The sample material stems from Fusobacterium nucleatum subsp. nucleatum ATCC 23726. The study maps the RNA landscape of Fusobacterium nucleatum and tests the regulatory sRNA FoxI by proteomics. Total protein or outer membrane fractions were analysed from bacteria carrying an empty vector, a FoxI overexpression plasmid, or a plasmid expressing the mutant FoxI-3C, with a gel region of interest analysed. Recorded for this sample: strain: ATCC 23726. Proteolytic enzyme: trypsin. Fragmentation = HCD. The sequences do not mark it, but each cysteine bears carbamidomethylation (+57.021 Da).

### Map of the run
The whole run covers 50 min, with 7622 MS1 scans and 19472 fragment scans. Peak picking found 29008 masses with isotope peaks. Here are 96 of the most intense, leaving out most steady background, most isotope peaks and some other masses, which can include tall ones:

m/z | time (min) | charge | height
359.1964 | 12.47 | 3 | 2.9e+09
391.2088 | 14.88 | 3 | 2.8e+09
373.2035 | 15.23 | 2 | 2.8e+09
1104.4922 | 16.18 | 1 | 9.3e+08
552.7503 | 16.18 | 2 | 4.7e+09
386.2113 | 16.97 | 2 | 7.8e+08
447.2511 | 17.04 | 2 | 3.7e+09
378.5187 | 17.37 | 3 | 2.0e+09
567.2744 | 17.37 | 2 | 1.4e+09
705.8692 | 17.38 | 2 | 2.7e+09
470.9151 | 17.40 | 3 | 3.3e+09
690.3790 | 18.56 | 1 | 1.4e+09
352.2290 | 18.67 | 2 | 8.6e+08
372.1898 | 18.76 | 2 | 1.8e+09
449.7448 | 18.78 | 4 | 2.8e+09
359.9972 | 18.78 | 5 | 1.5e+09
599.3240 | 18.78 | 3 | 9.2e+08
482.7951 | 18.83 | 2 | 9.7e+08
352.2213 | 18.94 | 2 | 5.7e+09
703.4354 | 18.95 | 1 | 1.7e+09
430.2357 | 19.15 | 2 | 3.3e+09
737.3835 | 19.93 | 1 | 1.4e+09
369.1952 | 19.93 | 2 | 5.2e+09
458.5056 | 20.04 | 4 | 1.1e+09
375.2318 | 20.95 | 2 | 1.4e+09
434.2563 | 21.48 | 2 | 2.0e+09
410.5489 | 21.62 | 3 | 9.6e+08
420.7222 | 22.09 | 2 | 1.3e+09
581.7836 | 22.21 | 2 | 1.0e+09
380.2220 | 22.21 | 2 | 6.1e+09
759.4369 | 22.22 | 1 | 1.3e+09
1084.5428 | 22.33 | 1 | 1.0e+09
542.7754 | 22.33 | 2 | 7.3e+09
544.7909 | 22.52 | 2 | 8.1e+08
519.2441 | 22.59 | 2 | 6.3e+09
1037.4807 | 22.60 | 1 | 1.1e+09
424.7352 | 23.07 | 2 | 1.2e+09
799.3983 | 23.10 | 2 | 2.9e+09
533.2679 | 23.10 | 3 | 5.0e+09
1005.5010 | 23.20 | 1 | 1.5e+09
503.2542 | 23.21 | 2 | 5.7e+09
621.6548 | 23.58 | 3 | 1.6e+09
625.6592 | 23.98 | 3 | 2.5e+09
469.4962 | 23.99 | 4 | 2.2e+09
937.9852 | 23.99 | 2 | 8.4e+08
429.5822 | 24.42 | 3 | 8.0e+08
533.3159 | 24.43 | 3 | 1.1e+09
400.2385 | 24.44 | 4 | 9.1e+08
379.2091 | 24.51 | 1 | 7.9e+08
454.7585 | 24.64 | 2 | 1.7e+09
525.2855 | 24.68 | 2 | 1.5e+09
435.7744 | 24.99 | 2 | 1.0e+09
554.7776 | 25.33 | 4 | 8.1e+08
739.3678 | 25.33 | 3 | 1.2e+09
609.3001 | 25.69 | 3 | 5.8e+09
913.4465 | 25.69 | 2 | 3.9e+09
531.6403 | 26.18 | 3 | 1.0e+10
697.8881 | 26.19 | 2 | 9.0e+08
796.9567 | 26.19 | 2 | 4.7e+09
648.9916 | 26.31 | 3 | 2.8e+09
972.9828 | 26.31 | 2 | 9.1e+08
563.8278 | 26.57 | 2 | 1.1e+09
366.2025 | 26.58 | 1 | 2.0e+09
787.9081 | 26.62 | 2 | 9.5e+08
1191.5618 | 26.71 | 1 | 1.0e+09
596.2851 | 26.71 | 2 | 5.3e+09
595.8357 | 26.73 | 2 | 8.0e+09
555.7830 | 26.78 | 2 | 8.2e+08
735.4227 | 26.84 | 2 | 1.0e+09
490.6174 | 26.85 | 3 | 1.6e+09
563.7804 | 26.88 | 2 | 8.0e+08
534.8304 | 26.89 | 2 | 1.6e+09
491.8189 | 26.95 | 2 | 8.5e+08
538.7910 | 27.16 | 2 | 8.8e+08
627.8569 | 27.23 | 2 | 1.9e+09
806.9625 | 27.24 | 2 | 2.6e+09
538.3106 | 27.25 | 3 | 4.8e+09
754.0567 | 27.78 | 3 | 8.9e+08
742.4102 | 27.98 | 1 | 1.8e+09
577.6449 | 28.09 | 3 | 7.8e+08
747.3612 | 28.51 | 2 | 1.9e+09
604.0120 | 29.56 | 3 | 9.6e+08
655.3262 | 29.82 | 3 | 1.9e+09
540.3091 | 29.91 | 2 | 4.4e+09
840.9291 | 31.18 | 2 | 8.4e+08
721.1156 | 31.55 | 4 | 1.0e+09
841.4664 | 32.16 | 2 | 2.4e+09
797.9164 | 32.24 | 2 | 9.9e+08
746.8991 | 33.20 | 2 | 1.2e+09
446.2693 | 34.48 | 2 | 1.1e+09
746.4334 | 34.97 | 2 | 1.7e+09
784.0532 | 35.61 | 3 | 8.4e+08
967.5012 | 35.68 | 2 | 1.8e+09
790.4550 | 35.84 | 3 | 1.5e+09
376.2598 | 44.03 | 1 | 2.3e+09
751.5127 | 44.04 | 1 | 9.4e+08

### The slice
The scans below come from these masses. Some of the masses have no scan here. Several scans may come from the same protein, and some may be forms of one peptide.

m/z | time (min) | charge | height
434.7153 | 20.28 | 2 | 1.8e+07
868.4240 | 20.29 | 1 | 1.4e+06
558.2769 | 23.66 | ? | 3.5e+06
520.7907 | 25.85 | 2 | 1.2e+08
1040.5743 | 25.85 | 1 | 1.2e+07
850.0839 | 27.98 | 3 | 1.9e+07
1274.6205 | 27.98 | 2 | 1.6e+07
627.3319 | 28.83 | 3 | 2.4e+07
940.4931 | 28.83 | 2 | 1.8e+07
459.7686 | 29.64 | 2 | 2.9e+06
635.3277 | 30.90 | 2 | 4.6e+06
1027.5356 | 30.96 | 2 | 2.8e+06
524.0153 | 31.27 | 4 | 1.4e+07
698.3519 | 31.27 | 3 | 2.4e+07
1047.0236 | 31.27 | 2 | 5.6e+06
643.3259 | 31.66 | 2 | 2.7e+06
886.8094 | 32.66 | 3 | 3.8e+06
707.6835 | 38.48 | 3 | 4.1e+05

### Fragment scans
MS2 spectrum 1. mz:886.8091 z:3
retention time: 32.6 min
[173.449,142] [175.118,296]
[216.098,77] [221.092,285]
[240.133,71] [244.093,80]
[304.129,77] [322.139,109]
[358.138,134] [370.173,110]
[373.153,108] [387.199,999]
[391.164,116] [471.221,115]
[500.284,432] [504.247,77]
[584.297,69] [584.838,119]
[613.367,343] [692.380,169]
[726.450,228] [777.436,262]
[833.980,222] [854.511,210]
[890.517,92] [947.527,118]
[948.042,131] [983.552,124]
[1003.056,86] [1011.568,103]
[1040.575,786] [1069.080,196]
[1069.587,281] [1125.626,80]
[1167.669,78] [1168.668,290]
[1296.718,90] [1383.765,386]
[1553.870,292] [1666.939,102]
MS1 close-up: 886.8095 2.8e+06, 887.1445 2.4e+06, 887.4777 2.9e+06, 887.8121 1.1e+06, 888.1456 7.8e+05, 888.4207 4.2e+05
Suggested sequence: YGTSLDQNLLGISQKGEQIIIPDR (0.99)
Protein: SH3b domain-containing protein (HMPREF0397_0745, D5RC10)
Annotation: 175.118 y1, 216.098 internal SQ, 221.092 b2, 244.093 internal DQ, 304.129 b3-H2O, 322.139 b3, 358.138 internal DQN, 370.173 y3-NH3, 387.199 y3, 391.164 b4-H2O, 471.221 internal LDQN, 500.284 y4, 504.247 b5-H2O, 584.838 y10^2, 613.367 y5, 692.380 y12^2, 726.450 y6, 777.436 y14^2, 833.980 y15^2, 854.511 y7, 890.517 y16^2, 947.527 y17^2, 983.552 y8, 1003.056 y18-NH3^2, 1011.568 y18^2, 1040.575 y9, 1069.080 y19^2, 1069.587 y19^2 13C, 1125.626 y20^2, 1168.668 y10, 1296.718 y11, 1383.765 y12, 1553.870 y14, 1666.939 y15

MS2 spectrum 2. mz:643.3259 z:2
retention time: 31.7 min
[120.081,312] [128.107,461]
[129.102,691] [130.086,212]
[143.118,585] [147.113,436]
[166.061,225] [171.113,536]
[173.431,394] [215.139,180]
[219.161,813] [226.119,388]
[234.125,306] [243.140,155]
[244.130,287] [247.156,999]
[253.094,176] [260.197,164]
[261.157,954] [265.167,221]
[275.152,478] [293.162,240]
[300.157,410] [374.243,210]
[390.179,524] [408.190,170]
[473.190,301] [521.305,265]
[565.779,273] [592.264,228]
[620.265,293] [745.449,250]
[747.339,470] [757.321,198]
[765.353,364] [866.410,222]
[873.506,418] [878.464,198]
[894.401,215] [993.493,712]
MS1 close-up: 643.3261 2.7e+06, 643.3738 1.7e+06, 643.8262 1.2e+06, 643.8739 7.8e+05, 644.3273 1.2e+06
Suggested sequence: (+42.01)-IHDLEDFINK (0.85)
Protein: SH3b domain-containing protein (HMPREF0397_0745, D5RC10)
Annotation: 120.081 imm F, 128.107 a1, 129.102 y1-H2O, 130.086 y1-NH3, 147.113 y1, 244.130 y2-NH3, 253.094 internal HD, 261.157 y2, 265.167 a2, 275.152 b2-H2O, 293.162 b2, 374.243 y3, 390.179 b3-H2O, 408.190 b3, 473.190 internal DLED, 521.305 y4, 565.779 y9^2, 747.339 b6-H2O, 765.353 b6, 878.464 y7, 894.401 b7-H2O, 993.493 y8

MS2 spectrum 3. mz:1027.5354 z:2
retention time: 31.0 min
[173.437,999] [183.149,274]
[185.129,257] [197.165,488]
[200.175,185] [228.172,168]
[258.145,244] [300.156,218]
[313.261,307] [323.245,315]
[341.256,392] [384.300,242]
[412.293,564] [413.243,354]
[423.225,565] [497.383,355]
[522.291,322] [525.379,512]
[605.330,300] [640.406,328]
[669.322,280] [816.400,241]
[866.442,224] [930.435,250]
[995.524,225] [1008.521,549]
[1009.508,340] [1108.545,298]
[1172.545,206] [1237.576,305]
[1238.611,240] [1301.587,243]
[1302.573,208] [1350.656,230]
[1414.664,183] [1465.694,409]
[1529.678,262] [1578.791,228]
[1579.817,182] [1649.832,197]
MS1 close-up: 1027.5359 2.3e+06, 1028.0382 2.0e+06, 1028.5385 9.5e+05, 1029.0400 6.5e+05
Suggested sequence: KVIAIDIENQNFM(+15.99)VFEK (0.99)
Protein: SH3b domain-containing protein (HMPREF0397_0745, D5RC10)
Annotation: 185.129 internal IA, 200.175 a2, 228.172 b2, 258.145 y2-H2O, 300.156 internal AID, 313.261 a3, 323.245 b3-H2O, 341.256 b3, 384.300 a4, 412.293 b4, 413.243 internal IAID, 423.225 y3, 497.383 a5, 522.291 y4, 525.379 b5, 605.330 y5-CH4SO, 640.406 b6, 669.322 y5, 816.400 y6, 866.442 y7-CH4SO, 930.435 y7, 1108.545 y9-CH4SO, 1172.545 y9, 1301.587 y10, 1414.664 y11, 1465.694 y12-CH4SO, 1529.678 y12, 1578.791 y13-CH4SO, 1649.832 y14-CH4SO

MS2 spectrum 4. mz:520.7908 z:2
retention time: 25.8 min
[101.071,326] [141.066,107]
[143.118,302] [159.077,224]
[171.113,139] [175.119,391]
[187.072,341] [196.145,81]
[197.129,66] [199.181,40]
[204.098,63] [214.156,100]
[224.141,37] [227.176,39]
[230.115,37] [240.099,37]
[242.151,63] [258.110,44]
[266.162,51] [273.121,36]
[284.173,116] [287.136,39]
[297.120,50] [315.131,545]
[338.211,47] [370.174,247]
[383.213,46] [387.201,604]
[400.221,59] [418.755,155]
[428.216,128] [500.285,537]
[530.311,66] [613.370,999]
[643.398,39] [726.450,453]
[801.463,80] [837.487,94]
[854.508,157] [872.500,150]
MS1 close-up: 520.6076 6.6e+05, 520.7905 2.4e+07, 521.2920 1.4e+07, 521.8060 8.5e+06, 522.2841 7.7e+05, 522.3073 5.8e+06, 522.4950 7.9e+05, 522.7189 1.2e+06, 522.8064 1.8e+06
Compared with scan 1, the neutral mass is about 1617.84 Da lighter. The peaks in common include scan 1's y1, y3, y4, y5, y6 and y7.
Suggested sequence: GEQIIIPDR (0.99)
Protein: SH3b domain-containing protein (HMPREF0397_0745, D5RC10)
Annotation: 101.071 imm Q, 159.077 a2, 175.119 y1, 187.072 b2, 199.181 internal II-CO, 214.156 internal QI-CO, 227.176 internal II, 230.115 internal EQ-CO, 240.099 internal EQ-H2O, 242.151 internal QI, 258.110 internal EQ, 273.121 y2-NH3, 287.136 a3, 297.120 b3-H2O, 315.131 b3, 370.174 y3-NH3, 387.201 y3, 400.221 a4, 418.755 y7-H2O^2, 428.216 b4, 500.285 y4, 613.370 y5, 726.450 y6, 837.487 y7-NH3, 854.508 y7

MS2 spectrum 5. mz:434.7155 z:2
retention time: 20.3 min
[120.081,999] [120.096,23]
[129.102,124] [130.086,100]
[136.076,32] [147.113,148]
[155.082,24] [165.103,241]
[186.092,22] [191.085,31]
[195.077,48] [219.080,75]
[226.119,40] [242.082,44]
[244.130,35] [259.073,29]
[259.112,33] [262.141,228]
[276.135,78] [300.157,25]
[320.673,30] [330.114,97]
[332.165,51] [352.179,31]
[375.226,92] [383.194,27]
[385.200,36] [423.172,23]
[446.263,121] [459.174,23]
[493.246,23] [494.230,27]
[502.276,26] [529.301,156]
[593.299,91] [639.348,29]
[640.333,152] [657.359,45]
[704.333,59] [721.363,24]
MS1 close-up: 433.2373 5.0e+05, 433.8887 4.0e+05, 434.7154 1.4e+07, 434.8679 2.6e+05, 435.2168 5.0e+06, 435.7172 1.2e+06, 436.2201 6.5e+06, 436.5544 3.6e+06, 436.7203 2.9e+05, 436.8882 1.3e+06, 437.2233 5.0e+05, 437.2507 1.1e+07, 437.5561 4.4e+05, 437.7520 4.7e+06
Suggested sequence: FQM(+15.99)ALDK (0.99)
Protein: SH3b domain-containing protein (HMPREF0397_0745, D5RC10)
Annotation: 120.081 imm F, 129.102 y1-H2O, 130.086 y1-NH3, 147.113 y1, 191.085 internal M(+15.99)A-CO, 219.080 internal M(+15.99)A, 244.130 y2-H2O, 259.112 b2-NH3, 262.141 y2, 276.135 b2, 300.157 internal ALD, 332.165 internal M(+15.99)AL, 352.179 y6-H2O^2, 375.226 y3, 423.172 b3, 446.263 y4, 529.301 y5-CH4SO, 593.299 y5, 657.359 y6-CH4SO, 704.333 y6-NH3, 721.363 y6

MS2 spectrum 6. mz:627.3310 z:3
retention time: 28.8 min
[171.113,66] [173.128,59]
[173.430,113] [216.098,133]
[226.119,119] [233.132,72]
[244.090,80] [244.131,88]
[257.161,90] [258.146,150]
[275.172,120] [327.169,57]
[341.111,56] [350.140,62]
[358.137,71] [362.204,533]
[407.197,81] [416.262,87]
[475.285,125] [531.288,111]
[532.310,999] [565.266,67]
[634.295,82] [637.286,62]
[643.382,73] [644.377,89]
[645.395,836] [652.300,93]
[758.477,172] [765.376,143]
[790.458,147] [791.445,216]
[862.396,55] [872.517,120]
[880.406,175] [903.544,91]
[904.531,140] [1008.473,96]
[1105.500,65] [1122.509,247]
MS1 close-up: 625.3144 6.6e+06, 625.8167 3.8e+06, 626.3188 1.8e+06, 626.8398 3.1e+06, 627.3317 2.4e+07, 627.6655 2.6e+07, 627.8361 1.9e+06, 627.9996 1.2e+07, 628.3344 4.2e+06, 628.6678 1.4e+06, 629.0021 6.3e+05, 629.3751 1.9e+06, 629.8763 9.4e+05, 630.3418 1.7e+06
Suggested sequence: DKYGTSLDQNLLGISQK (0.99)
Protein: SH3b domain-containing protein (HMPREF0397_0745, D5RC10)
Annotation: 171.113 internal LG, 216.098 internal SQ, 226.119 b2-H2O, 244.131 b2, 257.161 y2-H2O, 258.146 y2-NH3, 275.172 y2, 358.137 internal DQN, 362.204 y3, 407.197 b3, 475.285 y4, 532.310 y5, 565.266 b5, 634.295 b6-H2O, 645.395 y6, 652.300 b6, 758.477 y7, 765.376 b7, 862.396 b8-H2O, 872.517 y8, 880.406 b8, 1008.473 b9, 1105.500 b10-NH3, 1122.509 b10
Apparently also in the isolation window: TTM(+15.99)IFINQIR [z=2] - 350.140 b3, 416.262 y3, 790.458 y6, 903.544 y7

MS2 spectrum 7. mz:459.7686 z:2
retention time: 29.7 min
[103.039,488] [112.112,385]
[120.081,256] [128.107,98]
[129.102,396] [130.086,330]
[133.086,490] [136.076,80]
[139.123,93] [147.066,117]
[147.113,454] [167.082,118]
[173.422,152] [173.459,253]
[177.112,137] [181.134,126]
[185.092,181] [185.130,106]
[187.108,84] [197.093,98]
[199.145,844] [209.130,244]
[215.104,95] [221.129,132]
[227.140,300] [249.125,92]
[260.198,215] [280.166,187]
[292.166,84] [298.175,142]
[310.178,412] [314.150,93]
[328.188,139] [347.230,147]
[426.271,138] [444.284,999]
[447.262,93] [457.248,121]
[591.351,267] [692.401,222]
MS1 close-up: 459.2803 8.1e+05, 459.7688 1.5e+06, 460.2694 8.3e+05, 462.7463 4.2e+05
Suggested sequence: (+26.02)-LSTFPSIK (0.90)
Protein: SH3b domain-containing protein (HMPREF0397_0745, D5RC10)
Annotation: 112.112 a1, 120.081 imm F, 129.102 y1-H2O, 130.086 y1-NH3, 147.113 y1, 167.082 internal PS-H2O, 185.092 internal PS, 199.145 a2, 209.130 b2-H2O, 221.129 internal TF-CO, 227.140 b2, 249.125 internal TF, 260.198 y2, 280.166 internal PSI-H2O, 298.175 internal PSI, 310.178 b3-H2O, 328.188 b3, 347.230 y3, 426.271 y4-H2O, 444.284 y4, 457.248 b4-H2O, 591.351 y5, 692.401 y6

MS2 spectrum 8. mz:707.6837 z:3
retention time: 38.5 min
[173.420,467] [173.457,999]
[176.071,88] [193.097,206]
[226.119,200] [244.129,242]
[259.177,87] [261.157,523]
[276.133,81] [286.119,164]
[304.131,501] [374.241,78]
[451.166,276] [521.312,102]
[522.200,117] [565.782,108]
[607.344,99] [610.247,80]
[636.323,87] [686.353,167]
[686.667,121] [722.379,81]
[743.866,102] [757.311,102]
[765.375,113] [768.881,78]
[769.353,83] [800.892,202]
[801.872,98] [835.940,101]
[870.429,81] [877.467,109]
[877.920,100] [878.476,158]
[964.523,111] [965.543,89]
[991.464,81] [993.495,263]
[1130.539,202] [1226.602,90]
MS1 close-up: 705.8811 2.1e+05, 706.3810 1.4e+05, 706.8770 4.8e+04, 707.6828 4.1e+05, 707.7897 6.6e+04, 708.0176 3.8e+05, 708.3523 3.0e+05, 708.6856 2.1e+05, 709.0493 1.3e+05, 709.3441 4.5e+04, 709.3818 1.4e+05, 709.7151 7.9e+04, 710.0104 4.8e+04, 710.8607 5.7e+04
Against scan 2, the neutral mass is about 835.39 Da heavier. Recurring here: scan 2's y2, y3, y4, y7, y8 and y9^2.
Suggested sequence: (+27.99)-FQM(+15.99)ALDKIHDLEDFINK (0.90)
Protein: SH3b domain-containing protein (HMPREF0397_0745, D5RC10)
Annotation: 176.071 b1, 244.129 y2-NH3, 261.157 y2, 276.133 a2, 286.119 b2-H2O, 304.131 b2, 374.241 y3, 451.166 b3, 521.312 y4, 522.200 b4, 565.782 y9^2, 636.323 y5, 686.353 prec-CH4SO^3, 743.866 y12^2, 765.375 y6, 835.940 y14^2, 878.476 y7, 993.495 y8, 1130.539 y9, 1226.602 y10-NH3

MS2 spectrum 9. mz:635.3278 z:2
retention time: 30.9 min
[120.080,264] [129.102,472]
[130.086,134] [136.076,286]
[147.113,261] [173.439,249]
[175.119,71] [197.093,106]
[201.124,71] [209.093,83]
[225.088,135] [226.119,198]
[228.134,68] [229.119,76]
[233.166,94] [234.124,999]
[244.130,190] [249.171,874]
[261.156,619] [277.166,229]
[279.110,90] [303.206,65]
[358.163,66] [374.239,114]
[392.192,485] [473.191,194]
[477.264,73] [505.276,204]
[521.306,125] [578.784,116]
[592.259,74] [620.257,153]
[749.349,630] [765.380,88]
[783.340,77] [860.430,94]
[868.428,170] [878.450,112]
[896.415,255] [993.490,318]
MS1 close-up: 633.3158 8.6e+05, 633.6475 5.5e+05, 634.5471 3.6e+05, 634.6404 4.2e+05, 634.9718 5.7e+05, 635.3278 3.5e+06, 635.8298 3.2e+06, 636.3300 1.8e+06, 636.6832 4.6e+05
Against scan 2, this peptide measures about 16.00 Da lighter. Recurring here: scan 2's y1, y2, y3, y4 and y8. Shifted by that mass: that scan's b2 to 277.166, b3 to 392.192, b6 to 749.349.
Suggested sequence: (+26.02)-IHDLEDFINK (0.85)
Protein: SH3b domain-containing protein (HMPREF0397_0745, D5RC10)
Annotation: 120.080 imm F, 129.102 y1-H2O, 130.086 y1-NH3, 147.113 y1, 201.124 internal DL-CO, 228.134 internal IN, 229.119 internal DL, 244.130 y2-NH3, 249.171 a2, 261.156 y2, 277.166 b2, 358.163 internal DLE, 374.239 y3, 392.192 b3, 473.191 internal DLED, 505.276 b4, 521.306 y4, 749.349 b6, 765.380 y6, 896.415 b7, 993.490 y8

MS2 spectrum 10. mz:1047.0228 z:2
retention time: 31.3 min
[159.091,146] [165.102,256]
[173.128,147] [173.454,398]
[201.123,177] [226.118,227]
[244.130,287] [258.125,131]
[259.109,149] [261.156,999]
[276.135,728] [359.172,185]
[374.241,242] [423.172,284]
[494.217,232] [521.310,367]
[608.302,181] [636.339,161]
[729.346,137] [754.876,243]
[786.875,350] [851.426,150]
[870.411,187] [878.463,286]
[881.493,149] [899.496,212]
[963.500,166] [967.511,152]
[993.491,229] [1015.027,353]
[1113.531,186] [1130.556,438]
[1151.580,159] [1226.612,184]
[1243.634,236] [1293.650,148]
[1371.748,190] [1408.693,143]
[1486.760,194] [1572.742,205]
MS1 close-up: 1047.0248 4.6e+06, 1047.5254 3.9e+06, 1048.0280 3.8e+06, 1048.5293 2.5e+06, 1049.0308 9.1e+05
Against scan 8, this peptide measures about 28.00 Da lighter. Shared peaks include scan 8's y2, y3, y4, y7, y8 and y9. Shifted by that mass: scan 8's b2 to 276.135, b3 to 423.172.
Suggested sequence: FQM(+15.99)ALDKIHDLEDFINK (0.99)
Protein: SH3b domain-containing protein (HMPREF0397_0745, D5RC10)
Annotation: 244.130 y2-NH3, 258.125 b2-H2O, 259.109 b2-NH3, 261.156 y2, 276.135 b2, 359.172 b3-CH4SO, 374.241 y3, 423.172 b3, 521.310 y4, 608.302 b10^2, 636.339 y5, 786.875 b13^2, 878.463 y7, 963.500 b8, 993.491 y8, 1015.027 prec-CH4SO^2, 1113.531 y9-NH3, 1130.556 y9, 1226.612 y10-NH3, 1243.634 y10, 1486.760 y12, 1572.742 b13

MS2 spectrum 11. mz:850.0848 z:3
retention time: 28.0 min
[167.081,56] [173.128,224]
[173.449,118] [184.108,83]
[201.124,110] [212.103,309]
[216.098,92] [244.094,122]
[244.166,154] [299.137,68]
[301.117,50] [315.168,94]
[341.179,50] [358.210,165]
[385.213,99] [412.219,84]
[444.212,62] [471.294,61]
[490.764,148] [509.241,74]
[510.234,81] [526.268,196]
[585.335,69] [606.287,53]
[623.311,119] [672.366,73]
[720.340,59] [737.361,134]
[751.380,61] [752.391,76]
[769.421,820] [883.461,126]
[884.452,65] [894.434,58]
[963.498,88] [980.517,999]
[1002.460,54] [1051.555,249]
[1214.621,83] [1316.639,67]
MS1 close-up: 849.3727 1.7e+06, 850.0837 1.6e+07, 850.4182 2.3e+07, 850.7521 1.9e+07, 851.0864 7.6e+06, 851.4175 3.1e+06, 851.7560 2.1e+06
Suggested sequence: SLNEGATLM(+15.99)SVNTYAPNPSNINPK (0.99)
Protein: SH3b domain-containing protein (HMPREF0397_0745, D5RC10)
Annotation: 173.128 a2, 184.108 internal PN-CO, 201.124 b2, 212.103 internal PN, 216.098 internal NT, 244.094 internal NE, 244.166 y2, 299.137 internal NPS, 301.117 internal NEG, 315.168 b3, 341.179 y3-NH3, 358.210 y3, 385.213 y7^2, 412.219 internal PSNI, 444.212 b4, 471.294 y4, 490.764 y9^2, 510.234 internal PNPSN, 585.335 y5, 672.366 y6, 752.391 y7-NH3, 769.421 y7, 883.461 y8, 963.498 y9-NH3, 980.517 y9, 1002.460 b10-H2O, 1051.555 y10, 1214.621 y11, 1316.639 b13-H2O

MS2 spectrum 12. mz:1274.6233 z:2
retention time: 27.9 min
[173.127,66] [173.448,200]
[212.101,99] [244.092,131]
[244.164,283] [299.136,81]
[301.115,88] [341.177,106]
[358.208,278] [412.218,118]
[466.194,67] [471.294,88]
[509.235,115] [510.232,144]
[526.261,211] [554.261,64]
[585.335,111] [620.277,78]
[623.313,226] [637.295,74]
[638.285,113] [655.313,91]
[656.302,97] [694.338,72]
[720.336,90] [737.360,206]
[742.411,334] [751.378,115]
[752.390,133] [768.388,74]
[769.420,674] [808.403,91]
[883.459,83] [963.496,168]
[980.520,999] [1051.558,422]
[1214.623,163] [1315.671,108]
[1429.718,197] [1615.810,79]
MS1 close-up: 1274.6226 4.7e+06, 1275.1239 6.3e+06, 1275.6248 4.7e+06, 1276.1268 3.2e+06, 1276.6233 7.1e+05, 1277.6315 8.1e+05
Same neutral mass as scan 11, at another charge and at about the same time. Recurring here: that scan's y3, y4, y5, y7, y8, y9, y10 and y11.
Suggested sequence: SLNEGATLM(+15.99)SVNTYAPNPSNINPK (0.99)
Protein: SH3b domain-containing protein (HMPREF0397_0745, D5RC10)
Annotation: 173.127 a2, 212.101 internal PN, 244.092 internal NE, 244.164 y2, 299.136 internal NPS, 301.115 internal NEG, 341.177 y3-NH3, 358.208 y3, 412.218 internal PSNI, 471.294 y4, 510.232 internal PNPSN, 526.261 internal PSNIN, 554.261 b6-H2O, 585.335 y5, 623.313 internal PNPSNI, 655.313 b7-H2O, 656.302 b7-NH3, 752.390 y7-NH3, 768.388 b8-H2O, 769.420 y7, 808.403 y15^2, 883.459 y8, 963.496 y9-NH3, 980.520 y9, 1051.558 y10, 1214.623 y11, 1315.671 y12, 1429.718 y13, 1615.810 y15

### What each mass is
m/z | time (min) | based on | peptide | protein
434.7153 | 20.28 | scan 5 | FQM(+15.99)ALDK | SH3b domain-containing protein (D5RC10)
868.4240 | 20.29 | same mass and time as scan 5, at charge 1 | FQM(+15.99)ALDK | SH3b domain-containing protein (D5RC10)
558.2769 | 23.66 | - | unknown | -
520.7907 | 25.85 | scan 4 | GEQIIIPDR | SH3b domain-containing protein (D5RC10)
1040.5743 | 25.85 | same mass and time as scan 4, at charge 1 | GEQIIIPDR | SH3b domain-containing protein (D5RC10)
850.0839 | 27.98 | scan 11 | SLNEGATLM(+15.99)SVNTYAPNPSNINPK | SH3b domain-containing protein (D5RC10)
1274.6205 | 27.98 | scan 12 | SLNEGATLM(+15.99)SVNTYAPNPSNINPK | SH3b domain-containing protein (D5RC10)
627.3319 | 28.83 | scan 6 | DKYGTSLDQNLLGISQK | SH3b domain-containing protein (D5RC10)
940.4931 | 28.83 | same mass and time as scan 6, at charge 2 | DKYGTSLDQNLLGISQK | SH3b domain-containing protein (D5RC10)
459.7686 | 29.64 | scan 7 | (+26.02)-LSTFPSIK | SH3b domain-containing protein (D5RC10)
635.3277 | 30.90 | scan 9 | (+26.02)-IHDLEDFINK | SH3b domain-containing protein (D5RC10)
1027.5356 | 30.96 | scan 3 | KVIAIDIENQNFM(+15.99)VFEK | SH3b domain-containing protein (D5RC10)
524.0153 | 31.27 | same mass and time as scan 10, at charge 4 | FQM(+15.99)ALDKIHDLEDFINK | SH3b domain-containing protein (D5RC10)
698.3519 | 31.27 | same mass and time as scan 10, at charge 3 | FQM(+15.99)ALDKIHDLEDFINK | SH3b domain-containing protein (D5RC10)
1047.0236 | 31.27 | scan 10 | FQM(+15.99)ALDKIHDLEDFINK | SH3b domain-containing protein (D5RC10)
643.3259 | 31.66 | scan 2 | (+42.01)-IHDLEDFINK | SH3b domain-containing protein (D5RC10)
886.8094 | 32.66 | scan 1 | YGTSLDQNLLGISQKGEQIIIPDR | SH3b domain-containing protein (D5RC10)
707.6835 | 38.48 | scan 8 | (+27.99)-FQM(+15.99)ALDKIHDLEDFINK | SH3b domain-containing protein (D5RC10)

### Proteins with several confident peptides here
- Scans 1, 2, 3, 4, 5, 6, 7, 8, 9, 10, 11 and 12: 9 peptides of SH3b domain-containing protein (HMPREF0397_0745, D5RC10). These scans cover residues 136-176, 180-205, 236-243 and 248-264 of its 400 residues.